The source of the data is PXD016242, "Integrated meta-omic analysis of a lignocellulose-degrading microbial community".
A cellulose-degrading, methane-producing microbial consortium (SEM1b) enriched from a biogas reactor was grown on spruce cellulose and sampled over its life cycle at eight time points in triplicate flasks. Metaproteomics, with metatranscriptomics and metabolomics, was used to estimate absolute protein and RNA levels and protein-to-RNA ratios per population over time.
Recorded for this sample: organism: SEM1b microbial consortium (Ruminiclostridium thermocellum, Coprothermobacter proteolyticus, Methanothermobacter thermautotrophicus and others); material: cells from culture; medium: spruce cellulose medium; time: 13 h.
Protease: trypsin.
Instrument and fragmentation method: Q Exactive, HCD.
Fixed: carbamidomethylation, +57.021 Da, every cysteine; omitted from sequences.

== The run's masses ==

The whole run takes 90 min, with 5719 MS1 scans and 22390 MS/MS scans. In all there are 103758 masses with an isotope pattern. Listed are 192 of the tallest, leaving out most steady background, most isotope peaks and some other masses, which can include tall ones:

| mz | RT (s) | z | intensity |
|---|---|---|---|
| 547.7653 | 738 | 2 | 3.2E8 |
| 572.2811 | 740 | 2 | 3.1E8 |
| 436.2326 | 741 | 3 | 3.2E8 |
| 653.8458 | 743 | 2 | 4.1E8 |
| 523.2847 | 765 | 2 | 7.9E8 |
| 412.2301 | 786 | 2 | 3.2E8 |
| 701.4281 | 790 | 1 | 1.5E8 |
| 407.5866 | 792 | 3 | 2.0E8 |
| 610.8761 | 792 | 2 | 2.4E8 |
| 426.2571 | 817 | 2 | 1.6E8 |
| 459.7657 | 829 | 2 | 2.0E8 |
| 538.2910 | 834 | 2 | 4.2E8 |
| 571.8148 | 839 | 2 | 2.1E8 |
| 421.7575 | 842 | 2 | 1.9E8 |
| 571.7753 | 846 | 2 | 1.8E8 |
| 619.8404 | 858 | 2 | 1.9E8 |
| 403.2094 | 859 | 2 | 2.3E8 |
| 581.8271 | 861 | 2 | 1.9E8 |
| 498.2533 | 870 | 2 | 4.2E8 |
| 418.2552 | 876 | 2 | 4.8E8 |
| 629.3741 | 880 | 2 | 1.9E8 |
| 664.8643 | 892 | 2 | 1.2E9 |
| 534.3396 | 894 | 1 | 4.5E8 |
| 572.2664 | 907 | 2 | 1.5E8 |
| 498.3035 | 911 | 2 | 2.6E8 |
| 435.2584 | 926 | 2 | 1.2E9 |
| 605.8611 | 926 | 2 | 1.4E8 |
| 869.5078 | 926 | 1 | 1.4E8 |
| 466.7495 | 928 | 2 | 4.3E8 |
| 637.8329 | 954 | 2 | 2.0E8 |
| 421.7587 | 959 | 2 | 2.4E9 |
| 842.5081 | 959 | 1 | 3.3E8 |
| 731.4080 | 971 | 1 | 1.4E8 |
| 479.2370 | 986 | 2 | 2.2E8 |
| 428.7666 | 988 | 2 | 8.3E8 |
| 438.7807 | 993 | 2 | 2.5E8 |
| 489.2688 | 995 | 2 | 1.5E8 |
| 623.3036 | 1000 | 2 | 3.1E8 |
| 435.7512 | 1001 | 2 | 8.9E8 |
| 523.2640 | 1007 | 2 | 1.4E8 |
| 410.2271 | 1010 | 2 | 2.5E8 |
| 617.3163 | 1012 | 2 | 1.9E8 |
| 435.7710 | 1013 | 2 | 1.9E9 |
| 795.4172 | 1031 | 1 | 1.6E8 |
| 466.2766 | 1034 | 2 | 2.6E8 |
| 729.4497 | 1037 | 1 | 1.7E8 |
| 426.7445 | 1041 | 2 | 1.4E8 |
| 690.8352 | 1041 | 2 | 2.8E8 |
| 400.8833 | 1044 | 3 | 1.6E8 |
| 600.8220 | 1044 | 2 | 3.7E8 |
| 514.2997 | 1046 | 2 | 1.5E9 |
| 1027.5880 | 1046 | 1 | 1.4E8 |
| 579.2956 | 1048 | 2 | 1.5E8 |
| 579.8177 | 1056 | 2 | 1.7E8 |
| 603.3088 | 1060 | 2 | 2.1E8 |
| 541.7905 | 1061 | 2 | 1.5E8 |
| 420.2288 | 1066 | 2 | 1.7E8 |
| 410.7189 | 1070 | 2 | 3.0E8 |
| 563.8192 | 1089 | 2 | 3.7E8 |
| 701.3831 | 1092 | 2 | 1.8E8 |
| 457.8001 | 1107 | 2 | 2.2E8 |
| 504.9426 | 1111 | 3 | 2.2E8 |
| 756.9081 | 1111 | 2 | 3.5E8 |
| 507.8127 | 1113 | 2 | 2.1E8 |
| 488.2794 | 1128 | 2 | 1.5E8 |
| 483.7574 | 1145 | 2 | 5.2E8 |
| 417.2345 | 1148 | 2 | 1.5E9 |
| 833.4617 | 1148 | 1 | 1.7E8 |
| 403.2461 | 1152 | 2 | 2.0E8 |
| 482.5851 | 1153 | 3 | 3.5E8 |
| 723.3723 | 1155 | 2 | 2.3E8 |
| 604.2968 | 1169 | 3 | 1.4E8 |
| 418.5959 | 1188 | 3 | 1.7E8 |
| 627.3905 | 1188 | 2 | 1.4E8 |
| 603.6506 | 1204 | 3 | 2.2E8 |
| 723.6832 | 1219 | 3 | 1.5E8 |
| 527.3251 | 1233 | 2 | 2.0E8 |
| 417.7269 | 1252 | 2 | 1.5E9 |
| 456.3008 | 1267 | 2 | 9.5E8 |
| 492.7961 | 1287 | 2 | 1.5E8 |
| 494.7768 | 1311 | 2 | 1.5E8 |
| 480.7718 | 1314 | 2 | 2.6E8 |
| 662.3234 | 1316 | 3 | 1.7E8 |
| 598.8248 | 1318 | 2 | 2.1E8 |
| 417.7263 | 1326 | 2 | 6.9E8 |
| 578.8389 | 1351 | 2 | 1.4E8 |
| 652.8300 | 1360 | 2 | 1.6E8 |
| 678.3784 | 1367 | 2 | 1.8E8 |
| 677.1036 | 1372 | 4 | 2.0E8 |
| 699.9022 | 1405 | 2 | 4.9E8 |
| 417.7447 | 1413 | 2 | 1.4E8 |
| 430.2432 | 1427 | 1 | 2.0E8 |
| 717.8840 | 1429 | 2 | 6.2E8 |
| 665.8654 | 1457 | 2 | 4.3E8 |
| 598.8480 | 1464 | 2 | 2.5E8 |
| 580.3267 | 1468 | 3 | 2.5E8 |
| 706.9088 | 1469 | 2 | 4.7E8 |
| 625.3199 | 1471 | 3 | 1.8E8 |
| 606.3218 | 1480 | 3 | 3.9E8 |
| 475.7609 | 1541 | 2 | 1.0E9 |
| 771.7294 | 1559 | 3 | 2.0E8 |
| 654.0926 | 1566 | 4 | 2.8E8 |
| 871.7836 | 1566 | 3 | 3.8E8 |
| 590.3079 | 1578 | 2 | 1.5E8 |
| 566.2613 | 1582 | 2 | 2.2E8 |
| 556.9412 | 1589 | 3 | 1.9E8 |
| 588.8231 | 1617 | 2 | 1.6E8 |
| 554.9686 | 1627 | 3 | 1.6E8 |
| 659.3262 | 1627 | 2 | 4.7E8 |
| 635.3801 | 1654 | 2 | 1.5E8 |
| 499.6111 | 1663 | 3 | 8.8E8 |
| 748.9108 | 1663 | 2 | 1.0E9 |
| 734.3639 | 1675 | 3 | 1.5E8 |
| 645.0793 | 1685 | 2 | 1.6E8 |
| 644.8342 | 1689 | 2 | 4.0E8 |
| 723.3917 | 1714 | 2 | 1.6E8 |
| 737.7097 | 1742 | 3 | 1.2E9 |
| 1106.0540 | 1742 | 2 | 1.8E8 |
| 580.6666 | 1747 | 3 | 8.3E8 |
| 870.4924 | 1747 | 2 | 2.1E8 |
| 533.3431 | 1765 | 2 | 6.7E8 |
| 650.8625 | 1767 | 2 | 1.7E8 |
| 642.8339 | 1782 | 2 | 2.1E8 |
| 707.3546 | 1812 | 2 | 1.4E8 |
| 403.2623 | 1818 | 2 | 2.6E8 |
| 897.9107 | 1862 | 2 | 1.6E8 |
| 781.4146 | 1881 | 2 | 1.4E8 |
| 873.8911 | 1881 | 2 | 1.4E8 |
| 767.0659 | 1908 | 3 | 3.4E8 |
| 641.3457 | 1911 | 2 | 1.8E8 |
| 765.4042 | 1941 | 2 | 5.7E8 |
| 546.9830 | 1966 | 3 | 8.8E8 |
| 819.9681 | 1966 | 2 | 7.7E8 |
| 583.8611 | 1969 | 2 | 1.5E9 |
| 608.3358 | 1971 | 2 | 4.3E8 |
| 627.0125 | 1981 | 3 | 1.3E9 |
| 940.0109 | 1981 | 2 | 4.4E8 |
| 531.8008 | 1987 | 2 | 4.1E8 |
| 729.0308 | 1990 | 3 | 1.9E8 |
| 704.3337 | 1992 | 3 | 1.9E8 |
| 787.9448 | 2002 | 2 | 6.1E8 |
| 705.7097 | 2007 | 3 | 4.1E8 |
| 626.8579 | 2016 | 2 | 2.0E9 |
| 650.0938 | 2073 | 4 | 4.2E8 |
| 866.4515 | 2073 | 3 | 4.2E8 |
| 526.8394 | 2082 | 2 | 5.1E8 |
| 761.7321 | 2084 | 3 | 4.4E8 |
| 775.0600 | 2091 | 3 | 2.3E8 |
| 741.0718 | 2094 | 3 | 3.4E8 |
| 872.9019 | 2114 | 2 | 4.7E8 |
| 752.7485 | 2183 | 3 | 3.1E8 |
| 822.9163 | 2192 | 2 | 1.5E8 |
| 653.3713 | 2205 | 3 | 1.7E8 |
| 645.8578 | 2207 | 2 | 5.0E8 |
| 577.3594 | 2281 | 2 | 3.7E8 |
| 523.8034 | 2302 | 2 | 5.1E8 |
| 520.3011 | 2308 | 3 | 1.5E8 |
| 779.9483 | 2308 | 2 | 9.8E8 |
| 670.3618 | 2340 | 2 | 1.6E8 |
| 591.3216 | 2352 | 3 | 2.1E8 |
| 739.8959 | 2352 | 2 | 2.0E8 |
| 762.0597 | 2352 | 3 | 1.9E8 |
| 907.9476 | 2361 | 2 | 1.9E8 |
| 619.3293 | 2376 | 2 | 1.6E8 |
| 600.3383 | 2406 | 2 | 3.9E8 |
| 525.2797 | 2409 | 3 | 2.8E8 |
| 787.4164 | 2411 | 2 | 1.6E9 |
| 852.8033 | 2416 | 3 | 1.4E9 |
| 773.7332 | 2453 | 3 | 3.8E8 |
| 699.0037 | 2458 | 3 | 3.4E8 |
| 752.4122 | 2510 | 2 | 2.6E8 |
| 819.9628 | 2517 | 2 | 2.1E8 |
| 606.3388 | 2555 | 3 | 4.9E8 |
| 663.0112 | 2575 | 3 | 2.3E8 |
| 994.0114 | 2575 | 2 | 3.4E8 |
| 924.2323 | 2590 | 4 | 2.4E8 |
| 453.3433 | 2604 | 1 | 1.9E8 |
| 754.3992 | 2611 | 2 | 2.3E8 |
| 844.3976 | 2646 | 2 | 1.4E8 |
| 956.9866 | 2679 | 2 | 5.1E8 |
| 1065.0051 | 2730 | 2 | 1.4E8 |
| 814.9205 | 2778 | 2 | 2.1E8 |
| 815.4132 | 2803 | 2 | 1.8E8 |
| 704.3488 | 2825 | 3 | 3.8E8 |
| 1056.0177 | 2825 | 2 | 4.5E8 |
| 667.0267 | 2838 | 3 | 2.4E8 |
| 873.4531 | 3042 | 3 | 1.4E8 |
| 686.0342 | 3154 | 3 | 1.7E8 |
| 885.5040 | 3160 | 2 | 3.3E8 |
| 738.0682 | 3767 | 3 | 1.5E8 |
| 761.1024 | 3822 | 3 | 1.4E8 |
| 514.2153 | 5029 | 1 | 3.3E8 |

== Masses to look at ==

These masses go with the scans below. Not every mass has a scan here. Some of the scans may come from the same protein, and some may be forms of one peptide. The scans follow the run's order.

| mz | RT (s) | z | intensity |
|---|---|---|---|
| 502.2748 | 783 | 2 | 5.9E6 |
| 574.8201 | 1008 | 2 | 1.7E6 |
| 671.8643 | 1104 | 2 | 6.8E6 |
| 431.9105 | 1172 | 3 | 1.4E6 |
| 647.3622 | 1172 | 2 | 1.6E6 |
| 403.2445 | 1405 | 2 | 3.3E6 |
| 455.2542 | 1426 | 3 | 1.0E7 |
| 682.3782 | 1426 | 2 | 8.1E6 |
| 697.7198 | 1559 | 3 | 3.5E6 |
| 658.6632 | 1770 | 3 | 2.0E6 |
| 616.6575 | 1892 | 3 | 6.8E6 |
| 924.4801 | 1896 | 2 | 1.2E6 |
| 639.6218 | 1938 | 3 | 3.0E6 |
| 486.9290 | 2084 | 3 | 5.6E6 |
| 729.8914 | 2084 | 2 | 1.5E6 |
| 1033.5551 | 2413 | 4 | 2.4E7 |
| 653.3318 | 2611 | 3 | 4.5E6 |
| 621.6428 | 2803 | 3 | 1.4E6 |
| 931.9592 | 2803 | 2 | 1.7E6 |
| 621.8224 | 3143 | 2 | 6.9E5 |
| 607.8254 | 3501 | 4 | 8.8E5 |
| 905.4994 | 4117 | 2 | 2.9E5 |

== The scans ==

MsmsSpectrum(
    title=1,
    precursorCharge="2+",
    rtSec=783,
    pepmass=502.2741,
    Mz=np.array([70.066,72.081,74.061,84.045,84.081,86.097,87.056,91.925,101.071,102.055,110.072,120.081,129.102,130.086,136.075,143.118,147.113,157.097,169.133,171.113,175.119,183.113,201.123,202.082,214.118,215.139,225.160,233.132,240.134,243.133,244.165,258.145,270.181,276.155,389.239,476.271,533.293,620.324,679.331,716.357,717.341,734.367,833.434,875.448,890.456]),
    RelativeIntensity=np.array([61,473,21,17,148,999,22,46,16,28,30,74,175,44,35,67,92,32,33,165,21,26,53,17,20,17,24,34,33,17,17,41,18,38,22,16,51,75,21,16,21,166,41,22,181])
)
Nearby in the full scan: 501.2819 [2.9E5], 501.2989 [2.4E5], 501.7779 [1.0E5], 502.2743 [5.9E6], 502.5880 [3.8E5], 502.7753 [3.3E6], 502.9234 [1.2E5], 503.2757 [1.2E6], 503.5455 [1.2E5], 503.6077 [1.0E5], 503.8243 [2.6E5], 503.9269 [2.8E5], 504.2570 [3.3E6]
Likeliest peptide: IGVNSGSLEK
Confidence in the match: near certain
From: 4-hydroxy-3-methylbut-2-en-1-yl diphosphate synthase (flavodoxin) (ispG, A3DE50, Acetivibrio thermocellus)
Fragment ions: 147.113 [y1]; 276.155 [y2]; 389.239 [y3]; 476.271 [y4]; 533.293 [y5]; 620.324 [y6]; 734.367 [y7]; 833.434 [y8]; 890.456 [y9]; 171.113 [b2]; 270.181 [b3]; 129.102 [y1-H2O]; 130.086 [y1-NH3]; 258.145 [y2-H2O]; 716.357 [y7-H2O]; 717.341 [y7-NH3]; 143.118 [a2]; 157.097 [internal GV]; 183.113 [internal SL-H2O]; 201.123 [internal SL]; 202.082 [internal NS]; 214.118 [internal VN]; 215.139 [internal LE-CO]; 243.133 [internal LE]; 72.081 [immonium V]; 84.045 [immonium E-H2O]; 84.081 [immonium K-NH3]; 86.097 [immonium L/I]; 87.056 [immonium N]; 102.055 [immonium E]

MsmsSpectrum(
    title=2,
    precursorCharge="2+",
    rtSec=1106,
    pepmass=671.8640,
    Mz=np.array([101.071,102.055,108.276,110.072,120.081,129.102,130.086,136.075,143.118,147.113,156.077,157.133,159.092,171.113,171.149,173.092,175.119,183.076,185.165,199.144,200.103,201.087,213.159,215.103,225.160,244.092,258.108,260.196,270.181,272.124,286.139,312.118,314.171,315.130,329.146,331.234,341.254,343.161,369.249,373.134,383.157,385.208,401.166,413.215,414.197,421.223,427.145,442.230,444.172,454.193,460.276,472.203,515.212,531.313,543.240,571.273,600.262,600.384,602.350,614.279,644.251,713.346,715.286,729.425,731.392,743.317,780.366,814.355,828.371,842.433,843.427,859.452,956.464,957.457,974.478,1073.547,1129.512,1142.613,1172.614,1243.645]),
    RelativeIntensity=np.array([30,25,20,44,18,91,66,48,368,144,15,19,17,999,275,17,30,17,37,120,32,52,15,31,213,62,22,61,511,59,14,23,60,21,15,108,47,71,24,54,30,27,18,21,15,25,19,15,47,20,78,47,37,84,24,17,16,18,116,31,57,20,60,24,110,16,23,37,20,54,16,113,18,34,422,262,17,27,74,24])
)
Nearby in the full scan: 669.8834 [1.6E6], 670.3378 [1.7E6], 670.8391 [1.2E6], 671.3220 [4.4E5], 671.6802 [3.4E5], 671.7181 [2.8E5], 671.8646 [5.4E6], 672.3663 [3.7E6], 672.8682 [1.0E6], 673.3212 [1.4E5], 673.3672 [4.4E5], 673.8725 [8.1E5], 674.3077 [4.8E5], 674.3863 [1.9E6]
Likeliest peptide: VAVVDQEAAEAIK
Confidence in the match: near certain
From: 4-hydroxy-3-methylbut-2-en-1-yl diphosphate synthase (flavodoxin) (ispG, A3DE50, Acetivibrio thermocellus)
Fragment ions: 147.113 [y1]; 260.196 [y2]; 331.234 [y3]; 460.276 [y4]; 531.313 [y5]; 602.350 [y6]; 731.392 [y7]; 859.452 [y8]; 974.478 [y9]; 1073.547 [y10]; 1172.614 [y11]; 1243.645 [y12]; 171.113 [b2]; 270.181 [b3]; 369.249 [b4]; 129.102 [y1-H2O]; 130.086 [y1-NH3]; 421.223 [y8-H2O++]; 956.464 [y9-H2O]; 957.457 [y9-NH3]; 143.118 [a2]; 341.254 [a4]; 171.149 [internal VV-CO]; 173.092 [internal EA-CO]; 183.076 [internal EA-H2O]; 199.144 [internal VV]; 201.087 [internal EA]; 215.103 [internal VD]; 244.092 [internal DQ]; 258.108 [internal QE]; 272.124 [internal EAA]; 314.171 [internal VVD]; 329.146 [internal QEA]; 343.161 [internal VDQ]; 373.134 [internal DQE]; 385.208 [internal AVVD]; 401.166 [internal EAAE]; 442.230 [internal VVDQ]; 444.172 [internal DQEA]; 472.203 [internal VDQE]; 101.071 [immonium Q]; 102.055 [immonium E]

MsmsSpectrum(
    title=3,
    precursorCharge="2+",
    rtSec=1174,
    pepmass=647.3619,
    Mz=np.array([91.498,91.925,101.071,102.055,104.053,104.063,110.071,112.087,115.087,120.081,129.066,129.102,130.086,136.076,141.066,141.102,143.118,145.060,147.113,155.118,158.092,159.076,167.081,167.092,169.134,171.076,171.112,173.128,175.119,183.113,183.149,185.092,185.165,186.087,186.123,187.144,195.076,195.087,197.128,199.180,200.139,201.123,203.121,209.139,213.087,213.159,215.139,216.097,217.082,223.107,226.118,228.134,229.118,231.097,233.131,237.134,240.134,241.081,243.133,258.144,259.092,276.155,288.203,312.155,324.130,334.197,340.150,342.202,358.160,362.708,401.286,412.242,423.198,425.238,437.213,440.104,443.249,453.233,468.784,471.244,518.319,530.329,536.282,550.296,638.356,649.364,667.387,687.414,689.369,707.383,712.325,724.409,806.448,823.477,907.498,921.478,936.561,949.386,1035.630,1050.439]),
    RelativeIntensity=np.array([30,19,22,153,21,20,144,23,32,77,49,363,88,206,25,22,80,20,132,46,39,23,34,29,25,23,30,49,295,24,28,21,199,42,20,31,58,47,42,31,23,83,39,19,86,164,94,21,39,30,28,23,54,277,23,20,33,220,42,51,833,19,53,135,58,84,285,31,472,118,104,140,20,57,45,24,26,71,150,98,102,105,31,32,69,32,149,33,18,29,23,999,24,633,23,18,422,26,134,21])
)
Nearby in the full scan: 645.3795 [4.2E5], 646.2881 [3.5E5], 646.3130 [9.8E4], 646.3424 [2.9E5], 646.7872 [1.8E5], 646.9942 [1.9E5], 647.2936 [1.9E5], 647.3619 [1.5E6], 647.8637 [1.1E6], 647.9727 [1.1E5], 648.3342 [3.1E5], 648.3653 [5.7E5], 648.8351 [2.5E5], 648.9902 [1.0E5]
Likeliest peptide: EEVLVGHELLR
Confidence in the match: near certain
From: 4-hydroxy-3-methylbut-2-en-1-yl diphosphate synthase (flavodoxin) (ispG, A3DE50, Acetivibrio thermocellus)
Fragment ions: 175.119 [y1]; 288.203 [y2]; 401.286 [y3]; 530.329 [y4]; 667.387 [y5]; 334.197 [y5++]; 724.409 [y6]; 362.708 [y6++]; 823.477 [y7]; 412.242 [y7++]; 936.561 [y8]; 468.784 [y8++]; 1035.630 [y9]; 518.319 [y9++]; 259.092 [b2]; 358.160 [b3]; 471.244 [b4]; 158.092 [y1-NH3]; 707.383 [y6-NH3]; 806.448 [y7-NH3]; 241.081 [b2-H2O]; 340.150 [b3-H2O]; 453.233 [b4-H2O]; 102.055 [a1]; 231.097 [a2]; 443.249 [a4]; 638.356 [p-H2O++]; 167.092 [internal GH-CO]; 185.165 [internal VL-CO]; 195.087 [internal GH]; 201.123 [internal EV-CO]; 213.159 [internal VL]; 215.139 [internal EL-CO]; 229.118 [internal EV]; 243.133 [internal EL]; 324.130 [internal GHE]; 342.202 [internal EVL]; 423.198 [internal VGHE]; 437.213 [internal GHEL]; 110.071 [immonium H]; 112.087 [immonium R-NH3]

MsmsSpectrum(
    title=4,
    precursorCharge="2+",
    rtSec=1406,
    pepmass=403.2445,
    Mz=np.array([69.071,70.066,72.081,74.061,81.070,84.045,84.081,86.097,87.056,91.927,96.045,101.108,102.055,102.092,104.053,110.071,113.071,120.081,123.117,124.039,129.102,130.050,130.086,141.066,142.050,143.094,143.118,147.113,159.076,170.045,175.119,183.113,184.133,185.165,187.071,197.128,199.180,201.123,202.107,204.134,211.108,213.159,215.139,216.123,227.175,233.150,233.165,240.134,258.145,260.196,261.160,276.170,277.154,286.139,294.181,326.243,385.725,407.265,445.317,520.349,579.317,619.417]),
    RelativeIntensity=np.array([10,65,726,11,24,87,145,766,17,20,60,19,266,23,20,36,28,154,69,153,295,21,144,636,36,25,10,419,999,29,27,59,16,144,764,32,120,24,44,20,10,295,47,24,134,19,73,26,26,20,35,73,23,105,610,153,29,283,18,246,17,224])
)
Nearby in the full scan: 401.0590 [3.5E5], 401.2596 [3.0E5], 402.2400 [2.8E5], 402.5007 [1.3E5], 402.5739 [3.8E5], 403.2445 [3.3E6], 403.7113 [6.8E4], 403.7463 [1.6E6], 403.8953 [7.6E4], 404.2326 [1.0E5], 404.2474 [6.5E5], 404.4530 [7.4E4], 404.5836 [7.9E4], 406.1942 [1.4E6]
Likeliest peptide: GEVLLFK
Confidence in the match: near certain
From: 4-hydroxy-3-methylbut-2-en-1-yl diphosphate synthase (flavodoxin) (ispG, A3DE50, Acetivibrio thermocellus)
Fragment ions: 147.113 [y1]; 294.181 [y2]; 407.265 [y3]; 520.349 [y4]; 619.417 [y5]; 187.071 [b2]; 286.139 [b3]; 129.102 [y1-H2O]; 130.086 [y1-NH3]; 276.170 [y2-H2O]; 277.154 [y2-NH3]; 159.076 [a2]; 258.145 [a3]; 185.165 [internal VL-CO]; 199.180 [internal LL-CO]; 213.159 [internal VL]; 227.175 [internal LL]; 233.165 [internal LF-CO]; 261.160 [internal LF]; 326.243 [internal VLL]; 72.081 [immonium V]; 84.045 [immonium E-H2O]; 84.081 [immonium K-NH3]; 86.097 [immonium L/I]; 101.108 [immonium K]; 102.055 [immonium E]; 120.081 [immonium F]

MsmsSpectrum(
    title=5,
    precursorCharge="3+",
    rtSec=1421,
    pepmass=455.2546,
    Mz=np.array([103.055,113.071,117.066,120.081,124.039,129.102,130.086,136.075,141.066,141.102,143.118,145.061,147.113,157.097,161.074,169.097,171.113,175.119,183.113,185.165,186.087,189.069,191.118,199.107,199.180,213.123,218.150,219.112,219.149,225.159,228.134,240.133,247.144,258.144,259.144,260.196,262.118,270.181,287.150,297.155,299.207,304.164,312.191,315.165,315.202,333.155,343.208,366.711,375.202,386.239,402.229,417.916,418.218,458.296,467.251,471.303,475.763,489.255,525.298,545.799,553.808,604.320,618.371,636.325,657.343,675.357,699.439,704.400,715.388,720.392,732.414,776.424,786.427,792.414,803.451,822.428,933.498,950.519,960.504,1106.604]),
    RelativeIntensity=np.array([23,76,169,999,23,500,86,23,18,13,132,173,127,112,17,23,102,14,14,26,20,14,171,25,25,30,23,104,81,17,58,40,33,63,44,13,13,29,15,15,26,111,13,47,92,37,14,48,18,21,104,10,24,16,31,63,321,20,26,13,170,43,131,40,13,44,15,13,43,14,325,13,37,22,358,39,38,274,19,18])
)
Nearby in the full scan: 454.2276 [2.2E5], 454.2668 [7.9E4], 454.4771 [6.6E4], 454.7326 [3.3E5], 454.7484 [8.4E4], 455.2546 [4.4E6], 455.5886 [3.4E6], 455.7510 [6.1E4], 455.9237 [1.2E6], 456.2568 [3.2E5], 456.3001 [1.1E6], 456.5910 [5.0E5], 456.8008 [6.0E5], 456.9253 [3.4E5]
Likeliest peptide: SGLGVFANFRPAK
Confidence in the match: near certain
From: 3-isopropylmalate dehydrogenase (leuB, L7VNW4, Thermoclostridium stercorarium)
Fragment ions: 147.113 [y1]; 218.150 [y2]; 315.202 [y3]; 471.303 [y4]; 618.371 [y5]; 732.414 [y6]; 366.711 [y6++]; 803.451 [y7]; 402.229 [y7++]; 950.519 [y8]; 475.763 [y8++]; 525.298 [y9++]; 1106.604 [y10]; 553.808 [y10++]; 145.061 [b2]; 258.144 [b3]; 315.165 [b4]; 129.102 [y1-H2O]; 130.086 [y1-NH3]; 715.388 [y6-NH3]; 786.427 [y7-NH3]; 933.498 [y8-NH3]; 467.251 [y8-NH3++]; 240.133 [b3-H2O]; 297.155 [b4-H2O]; 117.066 [a2]; 141.102 [internal PA-CO]; 143.118 [internal GL-CO]; 157.097 [internal GV]; 169.097 [internal PA]; 171.113 [internal GL]; 186.087 [internal AN]; 191.118 [internal FA-CO]; 219.112 [internal FA]; 219.149 [internal VF-CO]; 228.134 [internal GLG]; 247.144 [internal VF]; 262.118 [internal NF]; 270.181 [internal LGV]; 304.164 [internal GVF]; 333.155 [internal FAN]; 375.202 [internal GVFA]; 418.218 [internal NFR]; 489.255 [internal ANFR]; 120.081 [immonium F]

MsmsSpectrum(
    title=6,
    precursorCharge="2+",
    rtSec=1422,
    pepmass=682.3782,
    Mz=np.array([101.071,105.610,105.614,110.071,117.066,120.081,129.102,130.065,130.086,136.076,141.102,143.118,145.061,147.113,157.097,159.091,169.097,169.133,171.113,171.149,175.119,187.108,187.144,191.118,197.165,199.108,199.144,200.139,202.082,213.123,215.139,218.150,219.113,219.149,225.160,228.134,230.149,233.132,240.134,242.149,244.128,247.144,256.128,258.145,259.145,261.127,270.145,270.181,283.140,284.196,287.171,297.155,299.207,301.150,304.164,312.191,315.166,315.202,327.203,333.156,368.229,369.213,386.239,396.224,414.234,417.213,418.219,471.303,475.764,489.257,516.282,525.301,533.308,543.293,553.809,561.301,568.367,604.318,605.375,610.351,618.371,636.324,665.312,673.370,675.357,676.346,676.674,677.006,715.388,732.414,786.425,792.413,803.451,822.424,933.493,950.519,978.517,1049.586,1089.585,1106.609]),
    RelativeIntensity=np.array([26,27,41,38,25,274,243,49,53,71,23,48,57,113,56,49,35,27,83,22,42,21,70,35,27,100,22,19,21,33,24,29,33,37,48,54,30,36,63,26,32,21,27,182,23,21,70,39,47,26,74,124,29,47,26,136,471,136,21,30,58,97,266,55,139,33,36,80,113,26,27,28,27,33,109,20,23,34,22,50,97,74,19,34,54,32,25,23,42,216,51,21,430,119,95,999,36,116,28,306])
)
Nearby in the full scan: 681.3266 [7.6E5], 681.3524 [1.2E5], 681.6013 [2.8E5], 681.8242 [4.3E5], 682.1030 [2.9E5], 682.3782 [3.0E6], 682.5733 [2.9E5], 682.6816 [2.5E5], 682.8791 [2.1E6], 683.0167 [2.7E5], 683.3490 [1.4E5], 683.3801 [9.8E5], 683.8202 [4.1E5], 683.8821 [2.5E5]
Same neutral mass as scan 5, in a different charge state and at about the same time. The peaks in common include that scan's y5, y6, y7, y8, y8++, y9++, y10 and y10++.
Likeliest peptide: SGLGVFANFRPAK
Confidence in the match: near certain
From: 3-isopropylmalate dehydrogenase (leuB, L7VNW4, Thermoclostridium stercorarium)
Fragment ions: 147.113 [y1]; 218.150 [y2]; 315.202 [y3]; 471.303 [y4]; 618.371 [y5]; 732.414 [y6]; 803.451 [y7]; 950.519 [y8]; 475.764 [y8++]; 1049.586 [y9]; 525.301 [y9++]; 1106.609 [y10]; 553.809 [y10++]; 610.351 [y11++]; 145.061 [b2]; 258.145 [b3]; 315.166 [b4]; 414.234 [b5]; 561.301 [b6]; 129.102 [y1-H2O]; 130.086 [y1-NH3]; 200.139 [y2-H2O]; 715.388 [y6-NH3]; 786.425 [y7-NH3]; 933.493 [y8-NH3]; 1089.585 [y10-NH3]; 240.134 [b3-H2O]; 297.155 [b4-H2O]; 396.224 [b5-H2O]; 543.293 [b6-H2O]; 117.066 [a2]; 230.149 [a3]; 287.171 [a4]; 386.239 [a5]; 533.308 [a6]; 673.370 [p-H2O++]; 141.102 [internal PA-CO]; 143.118 [internal GL-CO]; 157.097 [internal GV]; 169.097 [internal PA]; 171.113 [internal GL]; 191.118 [internal FA-CO]; 219.113 [internal FA]; 219.149 [internal VF-CO]; 228.134 [internal GLG]; 247.144 [internal VF]; 270.181 [internal LGV]; 304.164 [internal GVF]; 327.203 [internal GLGV]; 333.156 [internal FAN]; 418.219 [internal NFR]; 489.257 [internal ANFR]; 120.081 [immonium F]

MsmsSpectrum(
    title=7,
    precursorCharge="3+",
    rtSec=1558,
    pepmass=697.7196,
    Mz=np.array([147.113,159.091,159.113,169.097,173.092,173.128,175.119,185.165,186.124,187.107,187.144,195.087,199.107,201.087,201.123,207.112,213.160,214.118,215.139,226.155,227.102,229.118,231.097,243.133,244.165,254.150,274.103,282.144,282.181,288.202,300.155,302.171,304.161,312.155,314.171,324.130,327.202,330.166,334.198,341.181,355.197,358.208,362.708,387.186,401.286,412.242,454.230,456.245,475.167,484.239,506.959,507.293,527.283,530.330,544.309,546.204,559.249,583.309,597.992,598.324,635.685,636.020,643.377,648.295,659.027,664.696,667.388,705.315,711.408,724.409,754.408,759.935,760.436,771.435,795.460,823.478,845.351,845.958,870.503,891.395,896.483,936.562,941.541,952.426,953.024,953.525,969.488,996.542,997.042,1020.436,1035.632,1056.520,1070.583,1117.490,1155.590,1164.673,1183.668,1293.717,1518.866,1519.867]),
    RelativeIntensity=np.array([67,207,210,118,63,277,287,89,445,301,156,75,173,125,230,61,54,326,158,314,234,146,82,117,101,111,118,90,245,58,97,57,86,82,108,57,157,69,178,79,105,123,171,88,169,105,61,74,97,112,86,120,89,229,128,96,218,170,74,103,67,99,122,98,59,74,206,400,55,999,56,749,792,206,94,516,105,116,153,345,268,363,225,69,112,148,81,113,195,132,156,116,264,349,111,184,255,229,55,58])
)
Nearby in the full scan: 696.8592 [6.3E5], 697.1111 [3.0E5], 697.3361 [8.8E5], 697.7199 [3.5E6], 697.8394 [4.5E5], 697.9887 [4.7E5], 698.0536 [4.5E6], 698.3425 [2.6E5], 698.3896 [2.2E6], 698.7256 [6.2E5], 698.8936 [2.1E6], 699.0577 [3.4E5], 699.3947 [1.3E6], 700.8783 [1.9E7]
Compared with scan 3, this peptide measures about 797.43 Da heavier. Recurring here: scan 3's y5, y5++, y6, y6++, y7, y7++, y8 and y9. Moved by the same mass: scan 3's b2 to 1056.520 (b10 here), b3 to 1155.590 (b11 here).
Likeliest peptide: VSLTGDPKEEVLVGHELLR
Confidence in the match: near certain
From: 4-hydroxy-3-methylbut-2-en-1-yl diphosphate synthase (flavodoxin) (ispG, A3DE50, Acetivibrio thermocellus)
Fragment ions: 175.119 [y1]; 288.202 [y2]; 401.286 [y3]; 530.330 [y4]; 667.388 [y5]; 334.198 [y5++]; 724.409 [y6]; 362.708 [y6++]; 823.478 [y7]; 412.242 [y7++]; 936.562 [y8]; 1035.632 [y9]; 1164.673 [y10]; 1293.717 [y11]; 711.408 [y12++]; 1518.866 [y13]; 759.935 [y13++]; 845.958 [y15++]; 896.483 [y16++]; 597.992 [y16+++]; 953.024 [y17++]; 635.685 [y17+++]; 996.542 [y18++]; 664.696 [y18+++]; 187.107 [b2]; 1056.520 [b10]; 1155.590 [b11]; 169.097 [b2-H2O]; 282.181 [b3-H2O]; 159.113 [a2]; 274.103 [internal TGD]; 302.171 [internal SLT]; 324.130 [internal GHE]; 341.181 [internal DPK]; 355.197 [internal PKE]; 387.186 [internal KEE]; 484.239 [internal PKEE]; 583.309 [internal PKEEV]; 598.324 [y16+++ isotope]; 636.020 [y17+++ isotope]; 760.436 [y13++ isotope]; 953.525 [y17++ isotope]; 997.042 [y18++ isotope]; 1519.867 [y13 isotope]

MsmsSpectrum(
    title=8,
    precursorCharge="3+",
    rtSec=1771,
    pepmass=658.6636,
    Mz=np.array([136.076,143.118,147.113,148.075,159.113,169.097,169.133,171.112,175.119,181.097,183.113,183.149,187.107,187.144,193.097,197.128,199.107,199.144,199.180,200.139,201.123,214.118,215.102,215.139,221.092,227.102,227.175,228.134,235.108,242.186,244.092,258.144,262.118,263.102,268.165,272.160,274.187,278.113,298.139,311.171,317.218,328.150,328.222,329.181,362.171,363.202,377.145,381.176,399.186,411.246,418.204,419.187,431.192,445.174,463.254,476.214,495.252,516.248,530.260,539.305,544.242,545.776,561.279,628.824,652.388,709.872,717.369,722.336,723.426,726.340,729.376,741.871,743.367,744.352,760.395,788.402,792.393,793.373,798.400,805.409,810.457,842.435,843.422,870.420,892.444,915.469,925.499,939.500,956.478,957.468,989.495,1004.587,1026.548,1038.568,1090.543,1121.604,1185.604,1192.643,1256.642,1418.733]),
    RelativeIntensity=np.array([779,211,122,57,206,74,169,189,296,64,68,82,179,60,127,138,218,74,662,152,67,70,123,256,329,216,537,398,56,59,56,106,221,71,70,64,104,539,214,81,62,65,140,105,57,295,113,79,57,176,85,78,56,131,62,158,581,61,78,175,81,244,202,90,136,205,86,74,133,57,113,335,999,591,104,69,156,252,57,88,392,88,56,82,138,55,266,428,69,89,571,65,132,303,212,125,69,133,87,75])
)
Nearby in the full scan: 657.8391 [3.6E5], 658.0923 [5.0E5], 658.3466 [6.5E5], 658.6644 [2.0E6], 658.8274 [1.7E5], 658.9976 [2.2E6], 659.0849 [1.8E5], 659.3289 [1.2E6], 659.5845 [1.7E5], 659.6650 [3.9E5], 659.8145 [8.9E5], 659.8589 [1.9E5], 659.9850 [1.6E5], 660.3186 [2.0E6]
Likeliest peptide: YGGITPEAM[Oxidation]VESALQHVR
Confidence in the match: near certain
From: 4-hydroxy-3-methylbut-2-en-1-yl diphosphate synthase (flavodoxin) (ispG, A3DE50, Acetivibrio thermocellus)
Fragment ions: 175.119 [y1]; 274.187 [y2]; 411.246 [y3]; 539.305 [y4]; 652.388 [y5]; 723.426 [y6]; 810.457 [y7]; 939.500 [y8]; 1038.568 [y9]; 1185.604 [y10]; 1256.642 [y11]; 628.824 [y11++]; 741.871 [y13++]; 792.393 [y14++]; 221.092 [b2]; 278.113 [b3]; 1121.604 [y10-CH4SO]; 1192.643 [y11-CH4SO]; 1418.733 [y13-CH4SO]; 709.872 [y13-CH4SO++]; 760.395 [y14-CH4SO++]; 193.097 [a2]; 228.134 [internal GGI]; 272.160 [internal GIT]; 298.139 [internal PEA]; 328.150 [internal TPE]; 329.181 [internal GGIT]; 399.186 [internal TPEA]; 445.174 [internal PEAM[Oxidation]]; 544.242 [internal PEAM[Oxidation]V]; 136.076 [immonium Y]

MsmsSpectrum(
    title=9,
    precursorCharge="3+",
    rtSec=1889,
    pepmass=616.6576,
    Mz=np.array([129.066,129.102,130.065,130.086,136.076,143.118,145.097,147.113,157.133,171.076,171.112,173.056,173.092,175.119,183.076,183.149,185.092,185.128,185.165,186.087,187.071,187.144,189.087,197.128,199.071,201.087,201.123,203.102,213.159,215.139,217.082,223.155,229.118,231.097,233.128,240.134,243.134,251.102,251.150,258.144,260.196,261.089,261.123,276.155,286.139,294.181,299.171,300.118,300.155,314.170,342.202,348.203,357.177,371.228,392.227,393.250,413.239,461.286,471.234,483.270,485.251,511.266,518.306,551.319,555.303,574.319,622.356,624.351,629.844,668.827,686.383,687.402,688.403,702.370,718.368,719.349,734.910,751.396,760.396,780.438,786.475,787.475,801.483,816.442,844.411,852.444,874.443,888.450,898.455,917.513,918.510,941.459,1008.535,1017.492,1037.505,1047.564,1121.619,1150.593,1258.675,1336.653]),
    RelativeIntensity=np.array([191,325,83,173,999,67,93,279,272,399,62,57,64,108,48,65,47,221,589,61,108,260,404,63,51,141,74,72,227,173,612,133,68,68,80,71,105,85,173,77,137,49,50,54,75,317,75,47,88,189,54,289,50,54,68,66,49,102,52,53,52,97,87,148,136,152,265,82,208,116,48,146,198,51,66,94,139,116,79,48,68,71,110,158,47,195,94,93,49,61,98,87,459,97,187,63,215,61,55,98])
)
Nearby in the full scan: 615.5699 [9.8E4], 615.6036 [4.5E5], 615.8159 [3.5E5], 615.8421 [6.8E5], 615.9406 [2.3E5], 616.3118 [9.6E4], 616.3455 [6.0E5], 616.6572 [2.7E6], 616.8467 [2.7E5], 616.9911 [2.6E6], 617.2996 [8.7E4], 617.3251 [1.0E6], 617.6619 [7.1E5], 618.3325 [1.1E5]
Likeliest peptide: TDYPLHIGVTEAGTVFK
Confidence in the match: near certain
From: 4-hydroxy-3-methylbut-2-en-1-yl diphosphate synthase (flavodoxin) (ispG, A3DE50, Acetivibrio thermocellus)
Fragment ions: 147.113 [y1]; 294.181 [y2]; 393.250 [y3]; 197.128 [y3++]; 551.319 [y5]; 622.356 [y6]; 751.396 [y7]; 852.444 [y8]; 1008.535 [y10]; 1121.619 [y11]; 1258.675 [y12]; 629.844 [y12++]; 686.383 [y13++]; 734.910 [y14++]; 816.442 [y15++]; 217.082 [b2]; 129.102 [y1-H2O]; 130.086 [y1-NH3]; 199.071 [b2-H2O]; 1336.653 [b13-H2O]; 668.827 [b13-H2O++]; 719.349 [b14-H2O++]; 189.087 [a2]; 240.134 [internal GVT-H2O]; 258.144 [internal GVT]; 348.203 [internal PLH]; 371.228 [internal IGVT]; 461.286 [internal PLHI]; 511.266 [internal YPLH]; 518.306 [internal PLHIG]; 136.076 [immonium Y]
Likely co-fragmented peptide: VIEAVGEIYNHSFELK/3 at m/z 616.66, with 213.159 [b2]; 260.196 [y2]; 342.202 [b3]; 413.239 [b4]; 760.396 [y6]; 874.443 [y7]; 1037.505 [y8]; 1150.593 [y9]

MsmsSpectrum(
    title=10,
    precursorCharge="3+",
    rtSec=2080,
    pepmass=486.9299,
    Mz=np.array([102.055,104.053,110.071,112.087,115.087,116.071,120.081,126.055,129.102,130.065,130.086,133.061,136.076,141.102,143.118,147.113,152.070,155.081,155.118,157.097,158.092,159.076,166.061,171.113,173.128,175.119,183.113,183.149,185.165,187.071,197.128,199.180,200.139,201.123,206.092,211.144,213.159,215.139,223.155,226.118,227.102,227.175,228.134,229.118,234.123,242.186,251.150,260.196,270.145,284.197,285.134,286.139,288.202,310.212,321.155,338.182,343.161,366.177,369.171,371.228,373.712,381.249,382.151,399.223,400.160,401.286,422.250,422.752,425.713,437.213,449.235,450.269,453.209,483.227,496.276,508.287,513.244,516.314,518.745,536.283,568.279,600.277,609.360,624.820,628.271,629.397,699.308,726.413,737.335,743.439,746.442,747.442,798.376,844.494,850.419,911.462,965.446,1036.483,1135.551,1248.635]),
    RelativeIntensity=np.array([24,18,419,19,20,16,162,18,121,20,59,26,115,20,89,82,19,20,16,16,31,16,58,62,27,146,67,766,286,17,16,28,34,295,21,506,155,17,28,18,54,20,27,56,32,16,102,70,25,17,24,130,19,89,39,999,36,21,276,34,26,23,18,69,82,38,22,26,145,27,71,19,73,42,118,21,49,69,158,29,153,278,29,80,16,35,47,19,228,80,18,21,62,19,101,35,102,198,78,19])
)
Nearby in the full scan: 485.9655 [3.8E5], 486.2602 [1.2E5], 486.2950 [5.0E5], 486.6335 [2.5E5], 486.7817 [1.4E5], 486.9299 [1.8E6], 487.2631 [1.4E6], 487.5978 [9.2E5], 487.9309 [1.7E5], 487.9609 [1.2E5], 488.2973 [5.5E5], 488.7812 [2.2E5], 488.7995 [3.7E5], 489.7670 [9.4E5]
Likeliest peptide: IPLVADIHFDYR
Confidence in the match: near certain
From: 4-hydroxy-3-methylbut-2-en-1-yl diphosphate synthase (flavodoxin) (ispG, A3DE50, Acetivibrio thermocellus)
Fragment ions: 175.119 [y1]; 338.182 [y2]; 453.209 [y3]; 600.277 [y4]; 737.335 [y5]; 369.171 [y5++]; 850.419 [y6]; 425.713 [y6++]; 965.446 [y7]; 483.227 [y7++]; 1036.483 [y8]; 518.745 [y8++]; 1135.551 [y9]; 568.279 [y9++]; 1248.635 [y10]; 624.820 [y10++]; 449.235 [y11+++]; 211.144 [b2]; 609.360 [b6]; 158.092 [y1-NH3]; 321.155 [y2-NH3]; 183.149 [a2]; 143.118 [internal VA-CO]; 159.076 [internal AD-CO]; 171.113 [internal VA]; 185.165 [internal LV-CO]; 187.071 [internal AD]; 201.123 [internal DI-CO]; 213.159 [internal LV]; 223.155 [internal IH-CO]; 229.118 [internal DI]; 251.150 [internal IH]; 284.197 [internal LVA]; 285.134 [internal HF]; 286.139 [internal VAD]; 310.212 [internal PLV]; 366.177 [internal DIH]; 381.249 [internal PLVA]; 399.223 [internal LVAD]; 400.160 [internal HFD]; 437.213 [internal ADIH]; 496.276 [internal PLVAD]; 513.244 [internal DIHF]; 110.071 [immonium H]; 112.087 [immonium R-NH3]; 120.081 [immonium F]; 136.076 [immonium Y]

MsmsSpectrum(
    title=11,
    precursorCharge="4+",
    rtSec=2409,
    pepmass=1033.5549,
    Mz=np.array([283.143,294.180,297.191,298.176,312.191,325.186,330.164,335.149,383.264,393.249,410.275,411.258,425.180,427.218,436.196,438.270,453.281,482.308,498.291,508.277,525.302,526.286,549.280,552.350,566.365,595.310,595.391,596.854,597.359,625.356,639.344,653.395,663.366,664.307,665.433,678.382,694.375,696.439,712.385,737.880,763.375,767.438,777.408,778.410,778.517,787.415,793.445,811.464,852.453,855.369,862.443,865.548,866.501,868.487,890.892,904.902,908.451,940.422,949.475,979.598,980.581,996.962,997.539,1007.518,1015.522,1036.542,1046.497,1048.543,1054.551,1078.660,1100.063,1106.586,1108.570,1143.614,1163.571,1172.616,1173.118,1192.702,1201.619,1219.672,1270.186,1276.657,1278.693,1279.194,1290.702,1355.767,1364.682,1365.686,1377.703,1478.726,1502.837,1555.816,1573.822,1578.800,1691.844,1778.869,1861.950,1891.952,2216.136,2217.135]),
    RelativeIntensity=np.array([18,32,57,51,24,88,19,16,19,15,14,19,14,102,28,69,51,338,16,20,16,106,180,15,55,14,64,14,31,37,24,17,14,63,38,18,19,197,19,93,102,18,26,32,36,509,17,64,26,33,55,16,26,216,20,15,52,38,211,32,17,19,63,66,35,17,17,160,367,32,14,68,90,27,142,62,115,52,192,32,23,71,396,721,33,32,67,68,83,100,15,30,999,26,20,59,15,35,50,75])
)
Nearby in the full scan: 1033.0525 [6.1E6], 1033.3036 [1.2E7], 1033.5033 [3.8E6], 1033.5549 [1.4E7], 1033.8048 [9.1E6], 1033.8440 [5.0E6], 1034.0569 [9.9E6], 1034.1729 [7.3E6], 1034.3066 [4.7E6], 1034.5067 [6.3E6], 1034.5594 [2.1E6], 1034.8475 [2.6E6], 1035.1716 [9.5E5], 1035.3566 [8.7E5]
Likeliest peptide: no peptide assigned

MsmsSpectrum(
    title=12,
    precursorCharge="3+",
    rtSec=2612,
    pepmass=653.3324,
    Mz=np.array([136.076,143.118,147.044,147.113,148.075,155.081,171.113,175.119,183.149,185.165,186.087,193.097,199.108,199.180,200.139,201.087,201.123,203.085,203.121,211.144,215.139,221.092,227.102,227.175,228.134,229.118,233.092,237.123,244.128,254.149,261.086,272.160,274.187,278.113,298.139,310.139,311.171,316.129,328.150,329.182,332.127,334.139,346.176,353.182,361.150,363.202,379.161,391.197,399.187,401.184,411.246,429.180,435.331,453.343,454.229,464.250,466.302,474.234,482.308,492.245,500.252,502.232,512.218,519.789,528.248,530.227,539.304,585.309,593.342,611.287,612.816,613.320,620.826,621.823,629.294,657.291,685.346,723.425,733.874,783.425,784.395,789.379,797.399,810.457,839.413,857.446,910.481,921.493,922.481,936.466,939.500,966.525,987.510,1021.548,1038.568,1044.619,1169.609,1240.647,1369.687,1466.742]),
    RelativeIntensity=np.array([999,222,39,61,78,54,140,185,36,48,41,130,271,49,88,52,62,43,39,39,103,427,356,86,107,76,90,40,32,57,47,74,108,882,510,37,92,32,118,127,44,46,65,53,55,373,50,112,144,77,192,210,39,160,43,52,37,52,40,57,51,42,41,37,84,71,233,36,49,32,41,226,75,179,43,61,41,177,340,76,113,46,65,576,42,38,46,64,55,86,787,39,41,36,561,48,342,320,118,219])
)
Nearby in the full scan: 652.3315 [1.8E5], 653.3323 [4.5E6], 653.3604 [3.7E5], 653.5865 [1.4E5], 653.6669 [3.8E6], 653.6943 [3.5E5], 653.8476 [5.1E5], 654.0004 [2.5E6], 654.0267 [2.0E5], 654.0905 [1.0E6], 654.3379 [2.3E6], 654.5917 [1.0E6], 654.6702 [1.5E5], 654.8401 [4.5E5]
Relative to scan 8, this peptide measures about 15.99 Da lighter. The peaks in common include that scan's y1, y2, y3, y4, y6, y7, y8 and y9. Moved by the same mass, divided by the ion's charge: that scan's y10 to 1169.609, y11 to 1240.647, y11++ to 620.826, y13++ to 733.874, y14++ to 784.395.
Likeliest peptide: YGGITPEAMVESALQHVR
Confidence in the match: near certain
From: 4-hydroxy-3-methylbut-2-en-1-yl diphosphate synthase (flavodoxin) (ispG, A3DE50, Acetivibrio thermocellus)
Fragment ions: 175.119 [y1]; 274.187 [y2]; 411.246 [y3]; 539.304 [y4]; 723.425 [y6]; 810.457 [y7]; 939.500 [y8]; 1038.568 [y9]; 519.789 [y9++]; 1169.609 [y10]; 585.309 [y10++]; 1240.647 [y11]; 620.826 [y11++]; 1369.687 [y12]; 685.346 [y12++]; 1466.742 [y13]; 733.874 [y13++]; 784.395 [y14++]; 221.092 [b2]; 278.113 [b3]; 391.197 [b4]; 492.245 [b5]; 789.379 [b8]; 921.493 [y8-H2O]; 922.481 [y8-NH3]; 1021.548 [y9-NH3]; 474.234 [b5-H2O]; 193.097 [a2]; 363.202 [a4]; 464.250 [a5]; 143.118 [internal GI-CO]; 171.113 [internal GI]; 199.108 [internal TP]; 201.087 [internal EA]; 201.123 [internal VE-CO]; 203.085 [internal AM]; 215.139 [internal IT]; 227.102 [internal PE]; 228.134 [internal GGI]; 229.118 [internal VE]; 254.149 [internal GIT-H2O]; 272.160 [internal GIT]; 298.139 [internal PEA]; 310.139 [internal TPE-H2O]; 328.150 [internal TPE]; 329.182 [internal GGIT]; 332.127 [internal EAM]; 399.187 [internal TPEA]; 429.180 [internal PEAM]; 528.248 [internal PEAMV]; 657.291 [internal PEAMVE]; 136.076 [immonium Y]

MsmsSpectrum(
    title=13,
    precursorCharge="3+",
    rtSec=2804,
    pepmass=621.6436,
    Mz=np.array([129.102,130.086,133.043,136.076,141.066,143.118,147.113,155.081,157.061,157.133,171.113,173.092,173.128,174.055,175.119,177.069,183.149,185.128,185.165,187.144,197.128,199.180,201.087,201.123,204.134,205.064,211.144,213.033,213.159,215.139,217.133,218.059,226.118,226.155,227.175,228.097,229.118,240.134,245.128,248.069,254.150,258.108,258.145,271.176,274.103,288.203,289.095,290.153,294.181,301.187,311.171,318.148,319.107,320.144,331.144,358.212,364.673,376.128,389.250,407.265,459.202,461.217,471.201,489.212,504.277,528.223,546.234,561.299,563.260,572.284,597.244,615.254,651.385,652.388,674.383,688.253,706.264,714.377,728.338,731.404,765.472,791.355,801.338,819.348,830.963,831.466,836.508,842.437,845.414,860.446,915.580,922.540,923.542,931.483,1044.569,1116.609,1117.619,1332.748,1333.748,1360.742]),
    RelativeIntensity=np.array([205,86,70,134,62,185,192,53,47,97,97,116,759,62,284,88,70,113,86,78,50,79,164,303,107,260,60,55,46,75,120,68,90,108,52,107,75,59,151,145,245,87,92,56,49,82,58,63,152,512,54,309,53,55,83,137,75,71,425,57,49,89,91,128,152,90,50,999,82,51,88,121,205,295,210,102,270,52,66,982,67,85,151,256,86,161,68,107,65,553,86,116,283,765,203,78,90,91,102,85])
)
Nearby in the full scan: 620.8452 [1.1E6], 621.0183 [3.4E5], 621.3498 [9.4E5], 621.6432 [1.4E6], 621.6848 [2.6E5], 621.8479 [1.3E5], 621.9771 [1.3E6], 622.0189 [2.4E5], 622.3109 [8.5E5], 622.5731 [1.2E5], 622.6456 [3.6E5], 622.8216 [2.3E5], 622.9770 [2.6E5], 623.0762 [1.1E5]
Likeliest peptide: SCAGLGCLLAEGIGDTIR
Confidence in the match: near certain
From: 4-hydroxy-3-methylbut-2-en-1-yl diphosphate synthase (flavodoxin) (ispG, A3DE50, Acetivibrio thermocellus)
Fragment ions: 175.119 [y1]; 288.203 [y2]; 389.250 [y3]; 504.277 [y4]; 561.299 [y5]; 674.383 [y6]; 731.404 [y7]; 860.446 [y8]; 931.483 [y9]; 1044.569 [y10]; 248.069 [b2]; 319.107 [b3]; 376.128 [b4]; 489.212 [b5]; 546.234 [b6]; 706.264 [b7]; 819.348 [b8]; 271.176 [y2-NH3]; 714.377 [y7-NH3]; 842.437 [y8-H2O]; 471.201 [b5-H2O]; 528.223 [b6-H2O]; 688.253 [b7-H2O]; 801.338 [b8-H2O]; 461.217 [a5]; 791.355 [a8]; 143.118 [internal GL-CO]; 157.133 [internal LA-CO]; 171.113 [internal GL]; 173.092 [internal AE-CO]; 185.128 [internal LA]; 187.144 [internal TI-CO]; 197.128 [internal TI-H2O]; 199.180 [internal LL-CO]; 201.087 [internal AE]; 215.139 [internal TI]; 218.059 [internal GC]; 227.175 [internal LL]; 258.108 [internal AEG]; 274.103 [internal GDT]; 289.095 [internal CAG]; 331.144 [internal LGC]; 133.043 [immonium C(cam)]
Likely co-fragmented peptide: M[Oxidation]GISALPFLFK/2 at m/z 620.35, with 147.113 [y1]; 205.064 [b2]; 294.181 [y2]; 318.148 [b3]; 407.265 [y3]; 651.385 [y5]; 922.540 [y8]

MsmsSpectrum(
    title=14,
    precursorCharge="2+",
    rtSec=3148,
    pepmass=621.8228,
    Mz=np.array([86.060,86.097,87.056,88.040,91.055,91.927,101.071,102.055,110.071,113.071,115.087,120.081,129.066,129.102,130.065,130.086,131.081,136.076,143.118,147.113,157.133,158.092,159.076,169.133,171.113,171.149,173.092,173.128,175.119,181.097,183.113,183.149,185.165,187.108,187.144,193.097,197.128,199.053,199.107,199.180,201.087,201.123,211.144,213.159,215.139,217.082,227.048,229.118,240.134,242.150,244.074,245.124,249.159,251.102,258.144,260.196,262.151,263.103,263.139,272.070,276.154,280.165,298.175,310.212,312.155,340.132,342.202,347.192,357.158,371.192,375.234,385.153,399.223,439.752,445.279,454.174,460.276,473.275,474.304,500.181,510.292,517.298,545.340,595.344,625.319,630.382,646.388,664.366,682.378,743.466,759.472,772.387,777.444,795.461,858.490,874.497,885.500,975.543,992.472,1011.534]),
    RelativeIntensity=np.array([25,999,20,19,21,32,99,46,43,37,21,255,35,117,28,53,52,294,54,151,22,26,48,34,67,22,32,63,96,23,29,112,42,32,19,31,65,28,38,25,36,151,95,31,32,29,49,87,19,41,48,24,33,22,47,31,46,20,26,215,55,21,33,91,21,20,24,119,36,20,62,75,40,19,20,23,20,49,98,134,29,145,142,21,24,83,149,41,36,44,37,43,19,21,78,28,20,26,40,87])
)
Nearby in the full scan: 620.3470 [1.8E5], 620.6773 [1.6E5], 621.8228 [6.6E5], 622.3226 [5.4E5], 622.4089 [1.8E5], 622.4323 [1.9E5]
Likeliest peptide: CQ[Ammonia-loss]IDLIGIAEK
Confidence in the match: likely
From: 4-hydroxy-3-methylbut-2-en-1-yl diphosphate synthase (flavodoxin) (ispG, A3DE50, Acetivibrio thermocellus), if the peptide is right
Fragment ions: 147.113 [y1]; 276.154 [y2]; 347.192 [y3]; 460.276 [y4]; 517.298 [y5]; 630.382 [y6]; 743.466 [y7]; 858.490 [y8]; 272.070 [b2]; 385.153 [b3]; 500.181 [b4]; 129.102 [y1-H2O]; 130.086 [y1-NH3]; 258.144 [y2-H2O]; 244.074 [a2]; 357.158 [a3]; 242.150 [internal GIA]; 342.202 [internal IDL]; 371.192 [internal GIAE]; 399.223 [internal DLIG]; 86.097 [immonium L/I]; 88.040 [immonium D]; 102.055 [immonium E]

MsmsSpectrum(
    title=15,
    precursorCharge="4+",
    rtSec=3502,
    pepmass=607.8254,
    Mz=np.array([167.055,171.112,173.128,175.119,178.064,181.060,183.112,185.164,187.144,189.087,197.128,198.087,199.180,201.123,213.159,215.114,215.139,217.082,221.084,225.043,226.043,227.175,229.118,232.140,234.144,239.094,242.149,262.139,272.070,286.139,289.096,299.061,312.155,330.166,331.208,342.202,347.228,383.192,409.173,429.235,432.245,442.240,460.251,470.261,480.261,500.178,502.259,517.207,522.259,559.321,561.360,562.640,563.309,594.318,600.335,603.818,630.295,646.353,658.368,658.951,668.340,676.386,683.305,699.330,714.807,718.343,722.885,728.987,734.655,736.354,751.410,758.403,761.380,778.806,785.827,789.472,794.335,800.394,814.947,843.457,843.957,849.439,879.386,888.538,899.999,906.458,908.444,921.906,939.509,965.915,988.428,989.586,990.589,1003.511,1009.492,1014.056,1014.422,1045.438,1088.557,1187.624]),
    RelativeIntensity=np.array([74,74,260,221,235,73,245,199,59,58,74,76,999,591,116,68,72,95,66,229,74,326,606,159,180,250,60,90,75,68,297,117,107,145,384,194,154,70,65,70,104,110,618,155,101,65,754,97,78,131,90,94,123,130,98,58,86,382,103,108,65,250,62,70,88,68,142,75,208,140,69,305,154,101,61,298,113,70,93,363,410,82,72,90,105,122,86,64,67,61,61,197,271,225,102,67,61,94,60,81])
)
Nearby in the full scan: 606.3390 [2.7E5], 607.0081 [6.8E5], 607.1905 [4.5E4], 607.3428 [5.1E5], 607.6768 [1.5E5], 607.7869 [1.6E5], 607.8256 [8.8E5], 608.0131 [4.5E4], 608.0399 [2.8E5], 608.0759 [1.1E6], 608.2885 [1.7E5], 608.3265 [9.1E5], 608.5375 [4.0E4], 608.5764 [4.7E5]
Likeliest peptide: CQIDLIGIAEKVEERLEGLDK
Confidence in the match: near certain
From: 4-hydroxy-3-methylbut-2-en-1-yl diphosphate synthase (flavodoxin) (ispG, A3DE50, Acetivibrio thermocellus)
Fragment ions: 262.139 [y2]; 432.245 [y4]; 480.261 [y8++]; 1088.557 [y9]; 1187.624 [y10]; 594.318 [y10++]; 658.368 [y11++]; 722.885 [y12++]; 758.403 [y13++]; 814.947 [y14++]; 843.457 [y15++]; 562.640 [y15+++]; 899.999 [y16++]; 600.335 [y16+++]; 1014.056 [y18++]; 289.096 [b2]; 517.207 [b4]; 630.295 [b5]; 800.394 [b7]; 272.070 [b2-NH3]; 500.178 [b4-NH3]; 843.957 [y15++ isotope]
Likely co-fragmented peptide: LDLSSNSITVIDTILSK/3 at m/z 607.01, with 229.118 [b2]; 234.144 [y2]; 342.202 [b3]; 347.228 [y3]; 429.235 [b4]; 561.360 [y5]; 676.386 [y6]; 789.472 [y7]; 888.538 [y8]; 989.586 [y9]

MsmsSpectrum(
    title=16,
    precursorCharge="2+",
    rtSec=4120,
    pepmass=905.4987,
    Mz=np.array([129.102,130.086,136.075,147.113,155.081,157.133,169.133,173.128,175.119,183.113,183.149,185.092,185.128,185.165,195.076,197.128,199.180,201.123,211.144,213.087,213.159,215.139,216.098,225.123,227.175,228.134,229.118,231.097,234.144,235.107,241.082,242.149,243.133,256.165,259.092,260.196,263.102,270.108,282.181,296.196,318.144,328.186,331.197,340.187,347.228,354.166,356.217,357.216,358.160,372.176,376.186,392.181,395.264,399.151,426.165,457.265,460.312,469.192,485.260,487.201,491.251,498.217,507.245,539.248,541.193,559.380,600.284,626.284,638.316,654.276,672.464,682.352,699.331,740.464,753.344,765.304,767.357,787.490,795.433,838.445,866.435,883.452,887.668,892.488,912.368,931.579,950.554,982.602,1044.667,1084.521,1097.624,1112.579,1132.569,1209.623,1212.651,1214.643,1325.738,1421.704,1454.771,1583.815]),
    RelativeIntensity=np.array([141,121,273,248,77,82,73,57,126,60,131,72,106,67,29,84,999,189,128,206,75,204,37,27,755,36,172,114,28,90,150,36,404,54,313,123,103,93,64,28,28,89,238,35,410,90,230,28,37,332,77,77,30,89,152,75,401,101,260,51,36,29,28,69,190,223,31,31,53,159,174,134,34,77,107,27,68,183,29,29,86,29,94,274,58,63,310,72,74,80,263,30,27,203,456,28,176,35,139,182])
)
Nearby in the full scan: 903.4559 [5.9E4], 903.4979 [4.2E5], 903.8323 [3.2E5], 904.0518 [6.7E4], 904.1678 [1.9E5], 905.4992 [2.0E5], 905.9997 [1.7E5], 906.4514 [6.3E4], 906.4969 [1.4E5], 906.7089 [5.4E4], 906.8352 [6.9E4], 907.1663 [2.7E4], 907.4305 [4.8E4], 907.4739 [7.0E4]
Likeliest peptide: ILEELDFYDIVISLK
Confidence in the match: near certain
From: 4-hydroxy-3-methylbut-2-en-1-yl diphosphate synthase (flavodoxin) (ispG, A3DE50, Acetivibrio thermocellus)
Fragment ions: 147.113 [y1]; 260.196 [y2]; 347.228 [y3]; 460.312 [y4]; 559.380 [y5]; 672.464 [y6]; 787.490 [y7]; 950.554 [y8]; 1097.624 [y9]; 1212.651 [y10]; 1325.738 [y11]; 1454.771 [y12]; 1583.815 [y13]; 227.175 [b2]; 356.217 [b3]; 485.260 [b4]; 129.102 [y1-H2O]; 130.086 [y1-NH3]; 199.180 [a2]; 457.265 [a4]; 173.128 [internal IS-CO]; 183.113 [internal IS-H2O]; 185.165 [internal IV-CO]; 201.123 [internal IS]; 213.159 [internal IV]; 215.139 [internal LE-CO]; 225.123 [internal LE-H2O]; 229.118 [internal LD]; 231.097 [internal EE-CO]; 235.107 [internal DF-CO]; 241.082 [internal EE-H2O]; 243.133 [internal LE]; 259.092 [internal EE]; 263.102 [internal DF]; 328.186 [internal DIV]; 354.166 [internal LEE-H2O]; 358.160 [internal ELD]; 372.176 [internal LEE]; 376.186 [internal LDF]; 392.181 [internal YDI]; 426.165 [internal DFY]; 487.201 [internal EELD]; 491.251 [internal YDIV]; 539.248 [internal LDFY]; 541.193 [internal DFYD]; 136.075 [immonium Y]

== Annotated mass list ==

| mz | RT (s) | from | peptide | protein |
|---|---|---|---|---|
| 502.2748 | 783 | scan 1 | IGVNSGSLEK | ispG |
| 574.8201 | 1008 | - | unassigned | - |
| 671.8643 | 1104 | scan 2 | VAVVDQEAAEAIK | ispG |
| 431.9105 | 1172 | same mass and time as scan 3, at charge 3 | EEVLVGHELLR | ispG |
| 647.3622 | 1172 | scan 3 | EEVLVGHELLR | ispG |
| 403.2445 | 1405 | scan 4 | GEVLLFK | ispG |
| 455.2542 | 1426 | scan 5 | SGLGVFANFRPAK | leuB |
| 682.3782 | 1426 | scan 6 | SGLGVFANFRPAK | leuB |
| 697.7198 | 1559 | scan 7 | VSLTGDPKEEVLVGHELLR | ispG |
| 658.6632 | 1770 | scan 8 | YGGITPEAM[Oxidation]VESALQHVR | ispG |
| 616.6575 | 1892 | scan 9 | TDYPLHIGVTEAGTVFK | ispG |
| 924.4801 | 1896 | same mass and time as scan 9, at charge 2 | TDYPLHIGVTEAGTVFK | ispG |
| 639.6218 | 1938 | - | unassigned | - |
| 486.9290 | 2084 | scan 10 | IPLVADIHFDYR | ispG |
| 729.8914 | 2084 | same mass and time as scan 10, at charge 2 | IPLVADIHFDYR | ispG |
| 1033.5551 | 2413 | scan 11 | unassigned | - |
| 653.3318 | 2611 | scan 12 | YGGITPEAMVESALQHVR | ispG |
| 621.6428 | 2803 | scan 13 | SCAGLGCLLAEGIGDTIR | ispG |
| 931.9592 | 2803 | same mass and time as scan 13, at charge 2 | SCAGLGCLLAEGIGDTIR | ispG |
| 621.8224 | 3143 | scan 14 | CQ[Ammonia-loss]IDLIGIAEK (uncertain) | ispG, if the peptide is right |
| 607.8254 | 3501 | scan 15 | CQIDLIGIAEKVEERLEGLDK | ispG |
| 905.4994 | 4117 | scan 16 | ILEELDFYDIVISLK | ispG |

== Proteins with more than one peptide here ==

- Scans 1, 2, 3, 4, 7, 8, 9, 10, 12, 13, 15 and 16: 11 peptides of 4-hydroxy-3-methylbut-2-en-1-yl diphosphate synthase (flavodoxin) (ispG, A3DE50, Acetivibrio thermocellus). These scans cover residues 58-70, 78-89, 131-140, 146-178, 196-212, 217-253, 273-293 and 322-328 of its 352 residues. Scan 14 may belong here too.